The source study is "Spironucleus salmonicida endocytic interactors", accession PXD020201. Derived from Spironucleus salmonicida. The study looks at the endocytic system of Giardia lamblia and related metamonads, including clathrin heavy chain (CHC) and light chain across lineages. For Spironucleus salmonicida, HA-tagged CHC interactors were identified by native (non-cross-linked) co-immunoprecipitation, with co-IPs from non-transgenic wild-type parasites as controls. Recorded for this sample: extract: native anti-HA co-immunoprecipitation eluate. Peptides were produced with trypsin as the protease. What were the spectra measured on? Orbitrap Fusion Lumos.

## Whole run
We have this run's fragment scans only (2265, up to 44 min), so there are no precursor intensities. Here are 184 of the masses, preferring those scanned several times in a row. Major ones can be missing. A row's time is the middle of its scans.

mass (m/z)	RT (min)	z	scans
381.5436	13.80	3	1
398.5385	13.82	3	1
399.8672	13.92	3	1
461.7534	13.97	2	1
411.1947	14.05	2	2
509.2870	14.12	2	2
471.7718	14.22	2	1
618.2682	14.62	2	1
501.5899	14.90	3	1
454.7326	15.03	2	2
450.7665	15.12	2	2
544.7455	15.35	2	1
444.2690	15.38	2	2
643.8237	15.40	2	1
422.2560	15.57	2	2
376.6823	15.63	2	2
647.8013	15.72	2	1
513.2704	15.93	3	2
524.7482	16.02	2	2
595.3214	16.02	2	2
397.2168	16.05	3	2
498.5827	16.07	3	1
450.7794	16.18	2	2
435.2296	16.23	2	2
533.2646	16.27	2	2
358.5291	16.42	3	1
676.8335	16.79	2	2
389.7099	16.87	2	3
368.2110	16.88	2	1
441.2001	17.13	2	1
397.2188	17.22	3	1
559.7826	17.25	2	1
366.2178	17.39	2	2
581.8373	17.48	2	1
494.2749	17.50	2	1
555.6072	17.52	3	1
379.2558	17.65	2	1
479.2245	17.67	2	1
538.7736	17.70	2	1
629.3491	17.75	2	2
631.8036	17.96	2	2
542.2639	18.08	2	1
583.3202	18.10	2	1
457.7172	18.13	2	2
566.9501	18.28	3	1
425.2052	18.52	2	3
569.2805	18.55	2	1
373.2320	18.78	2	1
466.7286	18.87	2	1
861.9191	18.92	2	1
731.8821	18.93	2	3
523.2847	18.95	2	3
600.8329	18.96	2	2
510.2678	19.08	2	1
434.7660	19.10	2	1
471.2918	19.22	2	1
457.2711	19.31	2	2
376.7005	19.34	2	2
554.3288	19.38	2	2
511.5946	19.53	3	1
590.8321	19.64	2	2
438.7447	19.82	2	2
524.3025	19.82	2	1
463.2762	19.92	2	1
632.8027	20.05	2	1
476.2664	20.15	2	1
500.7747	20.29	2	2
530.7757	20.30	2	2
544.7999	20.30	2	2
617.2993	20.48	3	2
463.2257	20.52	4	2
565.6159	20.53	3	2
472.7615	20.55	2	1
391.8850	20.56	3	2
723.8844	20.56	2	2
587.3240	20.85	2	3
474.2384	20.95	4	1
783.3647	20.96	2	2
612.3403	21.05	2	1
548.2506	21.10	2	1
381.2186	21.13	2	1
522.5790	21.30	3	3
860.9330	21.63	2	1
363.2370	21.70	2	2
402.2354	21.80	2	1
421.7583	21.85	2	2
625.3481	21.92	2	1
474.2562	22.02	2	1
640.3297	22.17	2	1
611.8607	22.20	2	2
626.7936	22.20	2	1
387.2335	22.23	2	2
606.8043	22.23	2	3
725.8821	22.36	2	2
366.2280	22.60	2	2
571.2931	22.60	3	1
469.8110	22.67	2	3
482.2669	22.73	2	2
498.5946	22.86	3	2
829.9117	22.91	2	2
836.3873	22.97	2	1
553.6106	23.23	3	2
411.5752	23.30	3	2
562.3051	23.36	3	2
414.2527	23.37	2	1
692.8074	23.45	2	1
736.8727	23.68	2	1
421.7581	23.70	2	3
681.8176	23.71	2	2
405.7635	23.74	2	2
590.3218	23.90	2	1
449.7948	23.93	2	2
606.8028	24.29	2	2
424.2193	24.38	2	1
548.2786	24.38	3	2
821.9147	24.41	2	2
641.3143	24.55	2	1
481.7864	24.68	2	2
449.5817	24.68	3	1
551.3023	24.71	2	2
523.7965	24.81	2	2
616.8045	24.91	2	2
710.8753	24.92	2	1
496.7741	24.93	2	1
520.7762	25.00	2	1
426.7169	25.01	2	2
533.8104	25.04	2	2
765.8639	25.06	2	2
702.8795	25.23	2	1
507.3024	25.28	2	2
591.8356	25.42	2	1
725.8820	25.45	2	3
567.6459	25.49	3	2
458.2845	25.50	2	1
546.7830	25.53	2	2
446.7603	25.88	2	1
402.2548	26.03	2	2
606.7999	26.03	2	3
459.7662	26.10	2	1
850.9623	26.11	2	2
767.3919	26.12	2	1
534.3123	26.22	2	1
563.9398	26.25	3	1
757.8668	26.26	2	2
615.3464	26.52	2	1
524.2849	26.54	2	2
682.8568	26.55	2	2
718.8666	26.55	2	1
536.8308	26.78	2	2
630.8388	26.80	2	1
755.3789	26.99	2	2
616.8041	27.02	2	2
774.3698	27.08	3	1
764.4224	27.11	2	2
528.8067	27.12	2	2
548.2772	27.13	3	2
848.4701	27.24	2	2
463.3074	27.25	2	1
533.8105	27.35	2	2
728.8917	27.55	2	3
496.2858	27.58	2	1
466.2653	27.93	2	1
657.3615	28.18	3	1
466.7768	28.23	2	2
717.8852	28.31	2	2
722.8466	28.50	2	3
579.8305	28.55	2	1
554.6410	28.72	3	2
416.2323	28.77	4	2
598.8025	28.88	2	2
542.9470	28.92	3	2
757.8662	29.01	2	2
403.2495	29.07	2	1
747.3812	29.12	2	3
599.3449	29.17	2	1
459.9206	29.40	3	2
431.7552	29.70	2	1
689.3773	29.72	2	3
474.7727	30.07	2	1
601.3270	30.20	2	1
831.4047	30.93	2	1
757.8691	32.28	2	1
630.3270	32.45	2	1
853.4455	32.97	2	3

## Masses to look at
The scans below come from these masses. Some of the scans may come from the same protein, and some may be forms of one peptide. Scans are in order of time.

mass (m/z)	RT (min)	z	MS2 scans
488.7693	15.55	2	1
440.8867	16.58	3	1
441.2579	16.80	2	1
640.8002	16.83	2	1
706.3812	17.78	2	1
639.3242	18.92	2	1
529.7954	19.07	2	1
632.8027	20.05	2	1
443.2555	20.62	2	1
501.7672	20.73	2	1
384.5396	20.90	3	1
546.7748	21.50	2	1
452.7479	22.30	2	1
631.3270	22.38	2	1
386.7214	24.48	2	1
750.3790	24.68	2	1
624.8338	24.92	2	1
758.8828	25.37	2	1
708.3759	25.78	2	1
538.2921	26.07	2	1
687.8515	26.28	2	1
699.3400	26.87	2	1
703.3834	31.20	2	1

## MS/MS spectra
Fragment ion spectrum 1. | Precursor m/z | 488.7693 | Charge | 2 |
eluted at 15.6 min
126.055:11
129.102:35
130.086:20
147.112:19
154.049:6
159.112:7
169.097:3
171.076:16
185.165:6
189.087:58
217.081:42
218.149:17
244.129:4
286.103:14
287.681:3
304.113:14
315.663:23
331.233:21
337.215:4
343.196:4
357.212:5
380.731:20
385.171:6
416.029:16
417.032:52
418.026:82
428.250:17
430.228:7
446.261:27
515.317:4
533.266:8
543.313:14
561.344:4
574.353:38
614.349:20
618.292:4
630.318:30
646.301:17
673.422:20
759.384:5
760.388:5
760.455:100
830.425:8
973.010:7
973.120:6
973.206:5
Suggested sequence: SESVKDLAK (prob. 99%)
Peak assignments: 147.112 (y1) | 218.149 (y2) | 331.233 (y3) | 446.261 (y4) | 574.353 (y5) | 287.681 (y5 2+) | 673.422 (y6) | 337.215 (y6 2+) | 760.455 (y7) | 380.731 (y7 2+) | 217.081 (b2) | 304.113 (b3) | 646.301 (b6) | 759.384 (b7) | 830.425 (b8) | 129.102 (y1-H2O) | 130.086 (y1-NH3) | 428.250 (y4-H2O) | 286.103 (b3-H2O) | 385.171 (b4-H2O) | 189.087 (a2) | 244.129 (internal KD) | 343.196 (internal VKD) | 357.212 (internal KDL) | 430.228 (internal SVKD)

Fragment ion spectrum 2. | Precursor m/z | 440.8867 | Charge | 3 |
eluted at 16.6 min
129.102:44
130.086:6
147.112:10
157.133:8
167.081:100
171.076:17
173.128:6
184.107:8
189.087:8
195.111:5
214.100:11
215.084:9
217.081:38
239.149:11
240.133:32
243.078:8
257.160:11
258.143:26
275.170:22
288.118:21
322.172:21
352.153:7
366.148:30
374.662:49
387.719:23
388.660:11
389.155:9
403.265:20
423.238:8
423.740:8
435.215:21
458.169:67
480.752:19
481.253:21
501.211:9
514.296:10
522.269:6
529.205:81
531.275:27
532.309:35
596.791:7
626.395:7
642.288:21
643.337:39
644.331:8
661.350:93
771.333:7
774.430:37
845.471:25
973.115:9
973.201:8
Suggested sequence: QMTDALEEKQK (prob. 99%)
Peak assignments: 147.112 (y1) | 275.170 (y2) | 403.265 (y3) | 532.309 (y4) | 661.350 (y5) | 774.430 (y6) | 387.719 (y6 2+) | 845.471 (y7) | 423.238 (y7 2+) | 480.752 (y8 2+) | 531.275 (y9 2+) | 596.791 (y10 2+) | 129.102 (y1-H2O) | 130.086 (y1-NH3) | 257.160 (y2-H2O) | 258.143 (y2-NH3) | 514.296 (y4-H2O) | 643.337 (y5-H2O) | 322.172 (y5-H2O 2+) | 522.269 (y9-H2O 2+) | 243.078 (b2-NH3) | 458.169 (b4-H2O) | 529.205 (b5-H2O) | 642.288 (b6-H2O) | 771.333 (b7-H2O) | 189.087 (internal TD-CO) | 217.081 (internal TD) | 288.118 (internal TDA) | 423.740 (y7 2+ 13C) | 481.253 (y8 2+ 13C)

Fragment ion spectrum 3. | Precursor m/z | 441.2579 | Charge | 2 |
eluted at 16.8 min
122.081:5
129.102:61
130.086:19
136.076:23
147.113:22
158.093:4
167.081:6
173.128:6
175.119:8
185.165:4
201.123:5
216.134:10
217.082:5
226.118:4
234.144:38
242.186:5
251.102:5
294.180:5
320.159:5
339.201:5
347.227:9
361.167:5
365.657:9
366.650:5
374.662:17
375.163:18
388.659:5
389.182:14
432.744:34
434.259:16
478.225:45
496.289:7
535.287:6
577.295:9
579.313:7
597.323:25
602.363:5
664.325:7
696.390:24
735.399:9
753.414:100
Suggested sequence: KGVYSLSK (prob. 99%)
Peak assignments: 147.113 (y1) | 234.144 (y2) | 347.227 (y3) | 434.259 (y4) | 597.323 (y5) | 696.390 (y6) | 753.414 (y7) | 535.287 (b5) | 735.399 (b7) | 129.102 (y1-H2O) | 130.086 (y1-NH3) | 216.134 (y2-H2O) | 579.313 (y5-H2O) | 432.744 (p-NH3 2+) | 173.128 (internal SL-CO) | 201.123 (internal SL) | 251.102 (internal YS) | 320.159 (internal GVY) | 136.076 (imm Y)

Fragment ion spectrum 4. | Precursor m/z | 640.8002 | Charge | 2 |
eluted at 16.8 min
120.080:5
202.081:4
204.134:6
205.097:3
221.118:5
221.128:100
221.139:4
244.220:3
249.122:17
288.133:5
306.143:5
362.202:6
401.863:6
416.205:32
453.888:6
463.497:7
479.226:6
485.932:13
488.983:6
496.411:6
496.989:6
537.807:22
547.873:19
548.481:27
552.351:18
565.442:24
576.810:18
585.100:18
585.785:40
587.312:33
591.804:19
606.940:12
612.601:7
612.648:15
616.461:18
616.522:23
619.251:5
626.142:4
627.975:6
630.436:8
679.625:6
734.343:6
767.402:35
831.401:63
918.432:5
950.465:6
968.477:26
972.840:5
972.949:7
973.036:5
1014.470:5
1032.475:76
Suggested sequence: TFGGSPM[+15.9949]GPAGTGK (prob. 99%)
Peak assignments: 204.134 (y2) | 362.202 (y4) | 587.312 (y7) | 734.343 (y8) | 831.401 (y9) | 416.205 (y9 2+) | 918.432 (y10) | 1032.475 (y12) | 249.122 (b2) | 306.143 (b3) | 767.402 (y9-CH4SO) | 479.226 (y11-H2O 2+) | 968.477 (y12-CH4SO) | 1014.470 (y12-H2O) | 288.133 (b3-H2O) | 221.128 (a2) | 202.081 (internal GGS) | 205.097 (internal FG) | 120.080 (imm F)

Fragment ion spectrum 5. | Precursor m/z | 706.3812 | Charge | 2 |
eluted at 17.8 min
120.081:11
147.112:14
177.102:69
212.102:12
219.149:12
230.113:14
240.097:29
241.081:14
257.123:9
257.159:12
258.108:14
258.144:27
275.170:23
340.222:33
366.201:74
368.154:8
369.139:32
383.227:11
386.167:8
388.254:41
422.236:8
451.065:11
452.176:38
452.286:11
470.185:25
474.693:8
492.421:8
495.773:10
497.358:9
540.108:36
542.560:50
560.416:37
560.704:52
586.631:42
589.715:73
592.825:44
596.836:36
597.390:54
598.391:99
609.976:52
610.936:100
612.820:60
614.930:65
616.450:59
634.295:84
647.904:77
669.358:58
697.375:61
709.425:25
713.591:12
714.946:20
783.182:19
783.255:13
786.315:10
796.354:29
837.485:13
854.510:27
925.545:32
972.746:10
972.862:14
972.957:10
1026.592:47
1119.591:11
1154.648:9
Suggested sequence: QEQTAQQPILQK (prob. 99%)
Peak assignments: 147.112 (y1) | 275.170 (y2) | 388.254 (y3) | 598.391 (y5) | 854.510 (y7) | 925.545 (y8) | 1026.592 (y9) | 1154.648 (y10) | 258.108 (b2) | 386.167 (b3) | 257.159 (y2-H2O) | 258.144 (y2-NH3) | 709.425 (y6-NH3) | 837.485 (y7-NH3) | 240.097 (b2-H2O) | 241.081 (b2-NH3) | 368.154 (b3-H2O) | 369.139 (b3-NH3) | 470.185 (b4-NH3) | 796.354 (b7-H2O) | 230.113 (a2) | 697.375 (p-H2O 2+) | 452.286 (internal QPIL)

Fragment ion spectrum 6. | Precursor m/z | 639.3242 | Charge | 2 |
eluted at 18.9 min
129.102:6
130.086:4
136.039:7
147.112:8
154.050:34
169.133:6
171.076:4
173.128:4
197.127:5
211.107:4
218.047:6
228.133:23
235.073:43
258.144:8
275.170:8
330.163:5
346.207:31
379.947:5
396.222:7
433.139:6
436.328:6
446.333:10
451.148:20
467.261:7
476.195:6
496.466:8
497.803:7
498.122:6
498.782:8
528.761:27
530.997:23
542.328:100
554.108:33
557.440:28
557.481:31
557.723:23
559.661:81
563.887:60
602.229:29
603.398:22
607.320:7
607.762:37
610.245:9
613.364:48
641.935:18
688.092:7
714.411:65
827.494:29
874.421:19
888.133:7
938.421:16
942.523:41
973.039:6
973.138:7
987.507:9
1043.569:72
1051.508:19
Suggested sequence: SM[+15.9949]TDLTAPVAQK (prob. 99%)
Peak assignments: 147.112 (y1) | 275.170 (y2) | 346.207 (y3) | 542.328 (y5) | 613.364 (y6) | 714.411 (y7) | 827.494 (y8) | 942.523 (y9) | 1043.569 (y10) | 235.073 (b2) | 451.148 (b4) | 129.102 (y1-H2O) | 130.086 (y1-NH3) | 258.144 (y2-NH3) | 171.076 (b2-CH4SO) | 433.139 (b4-H2O) | 607.320 (p-CH4SO 2+) | 169.133 (internal PV-CO) | 197.127 (internal PV) | 330.163 (internal TDL) | 396.222 (internal PVAQ)

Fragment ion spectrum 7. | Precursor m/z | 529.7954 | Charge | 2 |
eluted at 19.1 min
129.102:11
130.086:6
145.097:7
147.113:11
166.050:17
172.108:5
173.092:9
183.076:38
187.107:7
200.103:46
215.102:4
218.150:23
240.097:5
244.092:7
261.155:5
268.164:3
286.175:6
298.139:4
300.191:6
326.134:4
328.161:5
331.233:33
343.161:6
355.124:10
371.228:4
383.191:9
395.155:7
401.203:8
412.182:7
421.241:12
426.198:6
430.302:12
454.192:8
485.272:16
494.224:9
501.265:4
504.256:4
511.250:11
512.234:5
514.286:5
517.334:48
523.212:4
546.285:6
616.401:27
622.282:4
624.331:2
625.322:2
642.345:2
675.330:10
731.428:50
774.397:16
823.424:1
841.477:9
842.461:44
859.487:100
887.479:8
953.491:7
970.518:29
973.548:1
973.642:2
Suggested sequence: AQQDVSVLAK (prob. 99%)
Peak assignments: 147.113 (y1) | 218.150 (y2) | 331.233 (y3) | 430.302 (y4) | 517.334 (y5) | 616.401 (y6) | 731.428 (y7) | 859.487 (y8) | 200.103 (b2) | 328.161 (b3) | 129.102 (y1-H2O) | 130.086 (y1-NH3) | 300.191 (y6-NH3 2+) | 841.477 (y8-H2O) | 842.461 (y8-NH3) | 421.241 (y8-H2O 2+) | 970.518 (y9-NH3) | 485.272 (y9-H2O 2+) | 183.076 (b2-NH3) | 823.424 (b8-H2O) | 172.108 (a2) | 187.107 (internal VS) | 215.102 (internal DV) | 244.092 (internal QD) | 268.164 (internal VSV-H2O) | 286.175 (internal VSV) | 343.161 (internal QDV) | 371.228 (internal SVLA) | 401.203 (internal DVSV)

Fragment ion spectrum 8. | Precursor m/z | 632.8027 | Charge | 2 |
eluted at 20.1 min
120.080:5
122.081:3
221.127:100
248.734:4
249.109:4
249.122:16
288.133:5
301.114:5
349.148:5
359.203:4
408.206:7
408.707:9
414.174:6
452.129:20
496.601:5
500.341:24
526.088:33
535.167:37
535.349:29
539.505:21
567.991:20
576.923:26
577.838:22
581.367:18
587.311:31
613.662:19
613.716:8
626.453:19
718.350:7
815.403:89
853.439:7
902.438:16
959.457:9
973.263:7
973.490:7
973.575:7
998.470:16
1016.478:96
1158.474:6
Compared with scan 4, this peptide measures about 16.00 Da lighter. Recurring here: scan 4's b2 and y7. Moved by the same mass, divided by the ion's charge: scan 4's y8 to 718.350, y9 to 815.403, y9 2+ to 408.206, y10 to 902.438, y12 to 1016.478.
Suggested sequence: TFGGSPMGPAGTGK (prob. 90%)
Peak assignments: 587.311 (y7) | 718.350 (y8) | 815.403 (y9) | 408.206 (y9 2+) | 902.438 (y10) | 959.457 (y11) | 1016.478 (y12) | 249.122 (b2) | 998.470 (y12-H2O) | 288.133 (b3-H2O) | 221.127 (a2) | 349.148 (internal FGGS) | 120.080 (imm F)

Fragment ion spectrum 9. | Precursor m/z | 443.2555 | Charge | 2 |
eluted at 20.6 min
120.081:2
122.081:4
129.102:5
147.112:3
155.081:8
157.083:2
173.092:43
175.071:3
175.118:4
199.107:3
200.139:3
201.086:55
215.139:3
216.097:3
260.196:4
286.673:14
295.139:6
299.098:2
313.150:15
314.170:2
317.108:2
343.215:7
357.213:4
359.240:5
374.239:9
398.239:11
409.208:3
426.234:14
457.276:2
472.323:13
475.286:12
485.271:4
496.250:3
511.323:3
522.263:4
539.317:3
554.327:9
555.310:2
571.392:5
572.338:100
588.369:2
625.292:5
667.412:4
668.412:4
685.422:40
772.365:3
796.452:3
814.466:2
Suggested sequence: AELPTNLK (prob. 99%)
Peak assignments: 147.112 (y1) | 260.196 (y2) | 374.239 (y3) | 475.286 (y4) | 572.338 (y5) | 286.673 (y5 2+) | 685.422 (y6) | 343.215 (y6 2+) | 814.466 (y7) | 201.086 (b2) | 314.170 (b3) | 129.102 (y1-H2O) | 357.213 (y3-NH3) | 457.276 (y4-H2O) | 554.327 (y5-H2O) | 555.310 (y5-NH3) | 667.412 (y6-H2O) | 796.452 (y7-H2O) | 173.092 (a2) | 199.107 (internal PT) | 216.097 (internal TN) | 295.139 (internal PTN-H2O) | 313.150 (internal PTN) | 426.234 (internal LPTN)

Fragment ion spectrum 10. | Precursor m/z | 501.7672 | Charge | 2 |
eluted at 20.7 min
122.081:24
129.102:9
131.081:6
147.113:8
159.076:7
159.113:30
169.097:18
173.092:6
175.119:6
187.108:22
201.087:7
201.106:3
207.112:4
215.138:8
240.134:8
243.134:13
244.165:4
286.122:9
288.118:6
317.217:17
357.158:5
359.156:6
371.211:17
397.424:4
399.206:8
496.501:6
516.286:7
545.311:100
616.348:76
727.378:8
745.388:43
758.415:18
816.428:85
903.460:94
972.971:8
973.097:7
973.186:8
Suggested sequence: VSAEAPMGIK (prob. 99%)
Peak assignments: 147.113 (y1) | 317.217 (y3) | 545.311 (y5) | 616.348 (y6) | 745.388 (y7) | 816.428 (y8) | 903.460 (y9) | 187.108 (b2) | 129.102 (y1-H2O) | 727.378 (y7-H2O) | 169.097 (b2-H2O) | 240.134 (b3-H2O) | 159.113 (a2) | 131.081 (internal SA-CO) | 159.076 (internal SA) | 173.092 (internal AE-CO) | 201.087 (internal AE) | 286.122 (internal PMG) | 288.118 (internal SAE) | 357.158 (internal APMG) | 359.156 (internal SAEA) | 399.206 (internal PMGI)

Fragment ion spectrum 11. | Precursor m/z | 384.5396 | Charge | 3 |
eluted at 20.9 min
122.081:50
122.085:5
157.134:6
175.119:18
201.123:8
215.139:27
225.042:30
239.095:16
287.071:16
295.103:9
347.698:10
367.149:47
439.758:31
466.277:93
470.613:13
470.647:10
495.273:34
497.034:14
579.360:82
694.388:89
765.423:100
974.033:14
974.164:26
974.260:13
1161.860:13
Suggested sequence: GSELADIYKR (prob. 99%)
Peak assignments: 175.119 (y1) | 466.277 (y3) | 579.360 (y4) | 694.388 (y5) | 347.698 (y5 2+) | 765.423 (y6) | 439.758 (y7 2+) | 495.273 (y8-H2O 2+)

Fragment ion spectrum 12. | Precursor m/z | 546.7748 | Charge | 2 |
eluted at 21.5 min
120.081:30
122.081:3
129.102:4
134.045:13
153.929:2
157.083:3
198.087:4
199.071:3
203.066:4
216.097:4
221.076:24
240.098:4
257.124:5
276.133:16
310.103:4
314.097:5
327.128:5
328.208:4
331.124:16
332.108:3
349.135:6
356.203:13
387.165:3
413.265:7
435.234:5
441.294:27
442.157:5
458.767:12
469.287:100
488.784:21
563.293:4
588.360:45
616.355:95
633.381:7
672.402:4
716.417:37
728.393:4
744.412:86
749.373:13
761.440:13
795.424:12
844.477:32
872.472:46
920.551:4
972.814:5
Suggested sequence: RGAALFQQSD (prob. 99%)
Peak assignments: 134.045 (y1) | 221.076 (y2) | 349.135 (y3) | 356.203 (b4) | 469.287 (b5) | 616.355 (b6) | 744.412 (b7) | 872.472 (b8) | 203.066 (y2-H2O) | 331.124 (y3-H2O) | 332.108 (y3-NH3) | 328.208 (a4) | 441.294 (a5) | 588.360 (a6) | 716.417 (a7) | 844.477 (a8) | 198.087 (internal QS-H2O) | 216.097 (internal QS) | 257.124 (internal QQ) | 276.133 (internal FQ) | 120.081 (imm F)

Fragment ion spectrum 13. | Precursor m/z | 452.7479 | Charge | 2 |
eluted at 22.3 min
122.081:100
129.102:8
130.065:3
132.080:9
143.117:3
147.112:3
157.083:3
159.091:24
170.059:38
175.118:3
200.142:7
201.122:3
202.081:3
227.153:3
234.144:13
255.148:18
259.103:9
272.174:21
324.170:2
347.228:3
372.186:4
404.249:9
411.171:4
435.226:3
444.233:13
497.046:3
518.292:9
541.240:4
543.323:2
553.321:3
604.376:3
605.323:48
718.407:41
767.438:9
Suggested sequence: WLSNGLSK (prob. 99%)
Peak assignments: 147.112 (y1) | 234.144 (y2) | 347.228 (y3) | 404.249 (y4) | 518.292 (y5) | 605.323 (y6) | 718.407 (y7) | 129.102 (y1-H2O) | 541.240 (b5-NH3) | 272.174 (a2) | 444.233 (p-NH3 2+) | 201.122 (internal LS) | 202.081 (internal SN) | 259.103 (internal SNG) | 372.186 (internal LSNG) | 159.091 (imm W)

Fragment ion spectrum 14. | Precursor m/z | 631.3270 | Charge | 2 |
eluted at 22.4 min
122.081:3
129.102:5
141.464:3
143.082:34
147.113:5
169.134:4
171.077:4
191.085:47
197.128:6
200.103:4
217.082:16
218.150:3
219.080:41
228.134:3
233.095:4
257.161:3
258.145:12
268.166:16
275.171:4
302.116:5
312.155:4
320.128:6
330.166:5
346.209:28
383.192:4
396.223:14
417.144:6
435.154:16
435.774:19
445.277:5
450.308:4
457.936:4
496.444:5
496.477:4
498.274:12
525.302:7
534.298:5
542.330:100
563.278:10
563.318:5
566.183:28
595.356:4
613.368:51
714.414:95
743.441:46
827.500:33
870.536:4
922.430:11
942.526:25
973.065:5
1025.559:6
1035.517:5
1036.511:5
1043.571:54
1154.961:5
Relative to scan 6, this peptide measures about 15.99 Da lighter. Shared peaks include scan 6's y2, y3, y5, y6, y7, y8, y9 and y10. Shifted by that mass: scan 6's b2 to 219.080, b4 to 435.154.
Suggested sequence: SMTDLTAPVAQK (prob. 99%)
Peak assignments: 147.113 (y1) | 275.171 (y2) | 346.209 (y3) | 445.277 (y4) | 542.330 (y5) | 613.368 (y6) | 714.414 (y7) | 827.500 (y8) | 942.526 (y9) | 1043.571 (y10) | 219.080 (b2) | 320.128 (b3) | 435.154 (b4) | 129.102 (y1-H2O) | 257.161 (y2-H2O) | 258.145 (y2-NH3) | 525.302 (y5-NH3) | 1025.559 (y10-H2O) | 302.116 (b3-H2O) | 417.144 (b4-H2O) | 191.085 (a2) | 169.134 (internal PV-CO) | 197.128 (internal PV) | 200.103 (internal AQ) | 217.082 (internal TD) | 233.095 (internal MT) | 268.166 (internal APV) | 312.155 (internal TDL-H2O) | 330.166 (internal TDL) | 396.223 (internal PVAQ)

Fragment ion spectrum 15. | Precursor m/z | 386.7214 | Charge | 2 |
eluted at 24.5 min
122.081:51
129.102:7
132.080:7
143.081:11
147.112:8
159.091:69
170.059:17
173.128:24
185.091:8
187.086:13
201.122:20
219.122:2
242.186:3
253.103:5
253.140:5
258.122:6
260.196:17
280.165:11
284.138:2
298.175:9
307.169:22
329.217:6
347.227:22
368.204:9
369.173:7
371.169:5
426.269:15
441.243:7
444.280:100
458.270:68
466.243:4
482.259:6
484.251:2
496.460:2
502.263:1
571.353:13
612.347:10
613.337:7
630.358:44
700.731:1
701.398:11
Suggested sequence: AAWPSLK (prob. 99%)
Peak assignments: 147.112 (y1) | 260.196 (y2) | 347.227 (y3) | 444.280 (y4) | 630.358 (y5) | 701.398 (y6) | 143.081 (b2) | 129.102 (y1-H2O) | 242.186 (y2-H2O) | 329.217 (y3-H2O) | 426.269 (y4-H2O) | 612.347 (y5-H2O) | 613.337 (y5-NH3) | 307.169 (y5-NH3 2+) | 173.128 (internal SL-CO) | 185.091 (internal PS) | 201.122 (internal SL) | 258.122 (internal AW) | 280.165 (internal PSL-H2O) | 284.138 (internal WP) | 298.175 (internal PSL) | 371.169 (internal WPS) | 484.251 (internal WPSL) | 159.091 (imm W)

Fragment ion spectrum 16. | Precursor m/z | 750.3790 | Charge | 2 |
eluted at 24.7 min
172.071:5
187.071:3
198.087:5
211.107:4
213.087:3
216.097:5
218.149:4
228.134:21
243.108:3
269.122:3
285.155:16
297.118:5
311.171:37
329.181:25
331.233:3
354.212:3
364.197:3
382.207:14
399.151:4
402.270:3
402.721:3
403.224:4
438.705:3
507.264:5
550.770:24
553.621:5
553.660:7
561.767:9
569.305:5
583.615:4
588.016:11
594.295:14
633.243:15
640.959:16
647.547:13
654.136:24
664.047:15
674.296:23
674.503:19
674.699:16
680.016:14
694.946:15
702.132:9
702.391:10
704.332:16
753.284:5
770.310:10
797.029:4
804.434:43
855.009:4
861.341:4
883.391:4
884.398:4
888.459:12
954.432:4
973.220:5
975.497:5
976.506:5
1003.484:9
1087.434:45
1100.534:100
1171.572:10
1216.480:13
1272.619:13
Suggested sequence: INTAPDADNWAIAK (prob. 99%)
Peak assignments: 218.149 (y2) | 331.233 (y3) | 402.270 (y4) | 702.391 (y6) | 888.459 (y8) | 1003.484 (y9) | 1100.534 (y10) | 550.770 (y10 2+) | 1171.572 (y11) | 1272.619 (y12) | 228.134 (b2) | 329.181 (b3) | 211.107 (b2-NH3) | 311.171 (b3-H2O) | 382.207 (b4-H2O) | 399.151 (internal PDAD)

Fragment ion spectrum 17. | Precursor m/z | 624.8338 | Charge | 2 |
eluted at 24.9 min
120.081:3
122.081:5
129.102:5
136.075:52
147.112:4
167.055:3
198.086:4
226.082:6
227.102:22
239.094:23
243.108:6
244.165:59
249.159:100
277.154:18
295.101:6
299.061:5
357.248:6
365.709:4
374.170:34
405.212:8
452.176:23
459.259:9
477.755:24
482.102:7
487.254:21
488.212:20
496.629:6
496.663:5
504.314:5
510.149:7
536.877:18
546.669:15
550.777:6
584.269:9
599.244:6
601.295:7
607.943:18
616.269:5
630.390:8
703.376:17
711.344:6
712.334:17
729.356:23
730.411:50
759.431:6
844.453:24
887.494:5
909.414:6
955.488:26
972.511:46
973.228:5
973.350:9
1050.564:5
Suggested sequence: YIQNPEFIPK (prob. 99%)
Peak assignments: 147.112 (y1) | 244.165 (y2) | 357.248 (y3) | 504.314 (y4) | 730.411 (y6) | 365.709 (y6 2+) | 844.453 (y7) | 972.511 (y8) | 277.154 (b2) | 405.212 (b3) | 129.102 (y1-H2O) | 955.488 (y8-NH3) | 477.755 (y8-H2O 2+) | 249.159 (a2) | 227.102 (internal PE) | 243.108 (internal QN) | 374.170 (internal PEF) | 487.254 (internal PEFI) | 488.212 (internal NPEF) | 120.081 (imm F) | 136.075 (imm Y)

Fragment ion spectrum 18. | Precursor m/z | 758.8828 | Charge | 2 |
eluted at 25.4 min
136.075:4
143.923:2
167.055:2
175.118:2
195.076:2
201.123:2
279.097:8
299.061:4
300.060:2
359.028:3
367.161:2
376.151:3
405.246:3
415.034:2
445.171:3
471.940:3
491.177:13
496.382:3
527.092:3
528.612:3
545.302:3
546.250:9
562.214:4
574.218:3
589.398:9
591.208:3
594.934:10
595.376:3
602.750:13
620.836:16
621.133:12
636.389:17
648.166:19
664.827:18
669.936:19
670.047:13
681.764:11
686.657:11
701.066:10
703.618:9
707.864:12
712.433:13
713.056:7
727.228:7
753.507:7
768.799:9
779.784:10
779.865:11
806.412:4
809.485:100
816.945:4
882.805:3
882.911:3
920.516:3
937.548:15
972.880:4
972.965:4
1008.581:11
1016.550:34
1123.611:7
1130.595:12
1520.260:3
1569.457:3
Suggested sequence: ETYDAQPPLEVVR (prob. 99%)
Peak assignments: 175.118 (y1) | 712.433 (y6) | 809.485 (y7) | 405.246 (y7 2+) | 937.548 (y8) | 1008.581 (y9) | 1123.611 (y10) | 920.516 (y8-NH3) | 376.151 (b3-H2O) | 491.177 (b4-H2O) | 562.214 (b5-H2O) | 136.075 (imm Y)

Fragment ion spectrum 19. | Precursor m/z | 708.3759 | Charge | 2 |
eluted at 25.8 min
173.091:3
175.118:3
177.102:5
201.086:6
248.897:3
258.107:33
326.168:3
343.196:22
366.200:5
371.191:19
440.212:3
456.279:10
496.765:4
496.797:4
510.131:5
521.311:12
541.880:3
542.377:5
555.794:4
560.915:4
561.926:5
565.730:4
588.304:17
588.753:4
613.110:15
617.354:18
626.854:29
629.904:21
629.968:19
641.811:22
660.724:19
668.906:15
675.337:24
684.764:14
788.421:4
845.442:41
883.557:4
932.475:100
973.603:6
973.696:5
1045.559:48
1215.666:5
Suggested sequence: AEGLISGLSGEQVR (prob. 99%)
Peak assignments: 175.118 (y1) | 588.304 (y5) | 675.337 (y6) | 788.421 (y7) | 845.442 (y8) | 932.475 (y9) | 1045.559 (y10) | 1215.666 (y12) | 201.086 (b2) | 258.107 (b3) | 371.191 (b4) | 173.091 (a2) | 343.196 (a4)

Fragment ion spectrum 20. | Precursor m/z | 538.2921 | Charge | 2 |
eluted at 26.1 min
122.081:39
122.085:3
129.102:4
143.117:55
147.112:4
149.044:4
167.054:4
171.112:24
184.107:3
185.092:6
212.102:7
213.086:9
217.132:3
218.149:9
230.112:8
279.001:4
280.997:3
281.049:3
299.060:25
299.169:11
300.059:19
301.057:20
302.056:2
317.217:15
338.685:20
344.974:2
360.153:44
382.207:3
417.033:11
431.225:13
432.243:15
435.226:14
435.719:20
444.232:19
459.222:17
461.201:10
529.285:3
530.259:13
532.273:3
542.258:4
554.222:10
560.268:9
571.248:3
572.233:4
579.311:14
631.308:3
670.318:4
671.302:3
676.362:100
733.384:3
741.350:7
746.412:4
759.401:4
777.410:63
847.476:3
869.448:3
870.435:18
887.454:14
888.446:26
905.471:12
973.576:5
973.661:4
Suggested sequence: GLQTPFDVAK (prob. 99%)
Peak assignments: 147.112 (y1) | 218.149 (y2) | 317.217 (y3) | 432.243 (y4) | 579.311 (y5) | 676.362 (y6) | 338.685 (y6 2+) | 777.410 (y7) | 905.471 (y8) | 171.112 (b2) | 299.169 (b3) | 129.102 (y1-H2O) | 759.401 (y7-H2O) | 887.454 (y8-H2O) | 888.446 (y8-NH3) | 444.232 (y8-H2O 2+) | 382.207 (b4-H2O) | 741.350 (b7-H2O) | 143.117 (a2) | 529.285 (p-H2O 2+) | 212.102 (internal QT-H2O) | 230.112 (internal QT) | 360.153 (internal PFD) | 459.222 (internal PFDV) | 461.201 (internal TPFD) | 530.259 (internal PFDVA)

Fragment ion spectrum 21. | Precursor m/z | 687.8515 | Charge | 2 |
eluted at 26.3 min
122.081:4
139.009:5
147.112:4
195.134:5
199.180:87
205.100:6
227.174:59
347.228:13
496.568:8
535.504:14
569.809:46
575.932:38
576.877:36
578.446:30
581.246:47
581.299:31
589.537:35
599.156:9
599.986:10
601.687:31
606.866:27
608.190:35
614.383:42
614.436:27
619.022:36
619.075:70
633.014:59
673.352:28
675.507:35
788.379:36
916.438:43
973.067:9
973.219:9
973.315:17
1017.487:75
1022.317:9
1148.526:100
Suggested sequence: LLMTQDYYTVK (prob. 99%)
Peak assignments: 147.112 (y1) | 347.228 (y3) | 673.352 (y5) | 788.379 (y6) | 916.438 (y7) | 1017.487 (y8) | 1148.526 (y9) | 227.174 (b2) | 199.180 (a2)

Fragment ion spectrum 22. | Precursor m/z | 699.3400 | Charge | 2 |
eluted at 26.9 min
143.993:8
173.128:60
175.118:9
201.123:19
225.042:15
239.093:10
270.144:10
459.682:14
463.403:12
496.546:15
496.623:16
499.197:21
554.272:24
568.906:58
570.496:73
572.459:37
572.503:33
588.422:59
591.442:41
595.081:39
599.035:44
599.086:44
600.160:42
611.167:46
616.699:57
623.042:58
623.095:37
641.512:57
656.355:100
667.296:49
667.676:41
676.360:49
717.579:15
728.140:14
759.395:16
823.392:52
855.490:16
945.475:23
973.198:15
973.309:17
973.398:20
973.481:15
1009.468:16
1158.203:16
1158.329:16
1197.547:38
Suggested sequence: SLSTWM[+15.9949]TDLTAR (prob. 90%)
Peak assignments: 175.118 (y1) | 676.360 (y6) | 823.392 (y7) | 1009.468 (y8) | 1197.547 (y10) | 201.123 (b2) | 759.395 (y7-CH4SO) | 945.475 (y8-CH4SO) | 270.144 (b3-H2O) | 173.128 (a2)

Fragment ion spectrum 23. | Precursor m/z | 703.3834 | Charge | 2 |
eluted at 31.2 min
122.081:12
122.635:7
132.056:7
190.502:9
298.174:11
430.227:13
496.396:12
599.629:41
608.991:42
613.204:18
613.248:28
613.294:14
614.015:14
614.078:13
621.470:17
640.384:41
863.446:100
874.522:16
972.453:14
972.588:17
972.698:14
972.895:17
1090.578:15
Suggested sequence: TTINIPFTEELK (prob. 90%)
Peak assignments: 863.446 (y7) | 1090.578 (y9) | 430.227 (b4) | 298.174 (b3-H2O)

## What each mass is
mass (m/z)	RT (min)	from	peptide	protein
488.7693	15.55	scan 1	SESVKDLAK	Dynein heavy chain (V6LUK7)
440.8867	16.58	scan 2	QMTDALEEKQK	Dynein heavy chain (V6LUK7)
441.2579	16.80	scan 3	KGVYSLSK	Dynein heavy chain (V6LUK7)
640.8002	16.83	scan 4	TFGGSPM[+15.9949]GPAGTGK	Dynein heavy chain (V6LUK7)
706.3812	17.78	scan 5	QEQTAQQPILQK	Dynein heavy chain (V6LUK7)
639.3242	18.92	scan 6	SM[+15.9949]TDLTAPVAQK	Dynein heavy chain (V6LUK7)
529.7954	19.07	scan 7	AQQDVSVLAK	Dynein heavy chain (V6LUK7)
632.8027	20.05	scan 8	TFGGSPMGPAGTGK	Dynein heavy chain (V6LUK7)
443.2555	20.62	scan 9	AELPTNLK	Dynein heavy chain (V6LUK7)
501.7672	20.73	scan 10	VSAEAPMGIK	Dynein heavy chain (V6LUK7)
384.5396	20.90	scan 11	GSELADIYKR	Dynein heavy chain (V6LUK7)
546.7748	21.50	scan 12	RGAALFQQSD	Dynein heavy chain (V6LUK7)
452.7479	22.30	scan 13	WLSNGLSK	Dynein heavy chain (V6LUK7)
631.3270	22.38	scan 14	SMTDLTAPVAQK	Dynein heavy chain (V6LUK7)
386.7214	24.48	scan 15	AAWPSLK	Dynein heavy chain (V6LUK7)
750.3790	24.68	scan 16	INTAPDADNWAIAK	Dynein heavy chain (V6LUK7)
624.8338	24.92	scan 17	YIQNPEFIPK	Dynein heavy chain (V6LUK7)
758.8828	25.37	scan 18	ETYDAQPPLEVVR	Dynein heavy chain (V6LUK7)
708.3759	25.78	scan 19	AEGLISGLSGEQVR	Dynein heavy chain (V6LUK7)
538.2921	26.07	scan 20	GLQTPFDVAK	Dynein heavy chain (V6LUK7)
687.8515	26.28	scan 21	LLMTQDYYTVK	Dynein heavy chain (V6LUK7)
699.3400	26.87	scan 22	SLSTWM[+15.9949]TDLTAR	Dynein heavy chain (V6LUK7)
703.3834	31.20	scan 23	TTINIPFTEELK	Dynein heavy chain (V6LUK7)

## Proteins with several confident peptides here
- Scans 1, 2, 3, 4, 5, 6, 7, 8, 9, 10, 11, 12, 13, 14, 15, 16, 17, 18, 19, 20, 21, 22 and 23: 21 peptides of Dynein heavy chain (SS50377_11591, V6LUK7). These scans cover residues 2144-2166, 2261-2268, 2847-2856, 2867-2878, 2907-2916, 2986-2996, 3021-3028, 3045-3057, 3634-3655, 3746-3759, 3773-3784, 3788-3797, 3842-3852, 3892-3905, 3987-3994, 4578-4587, 4910-4928 and 5081-5090 of its 5090 residues.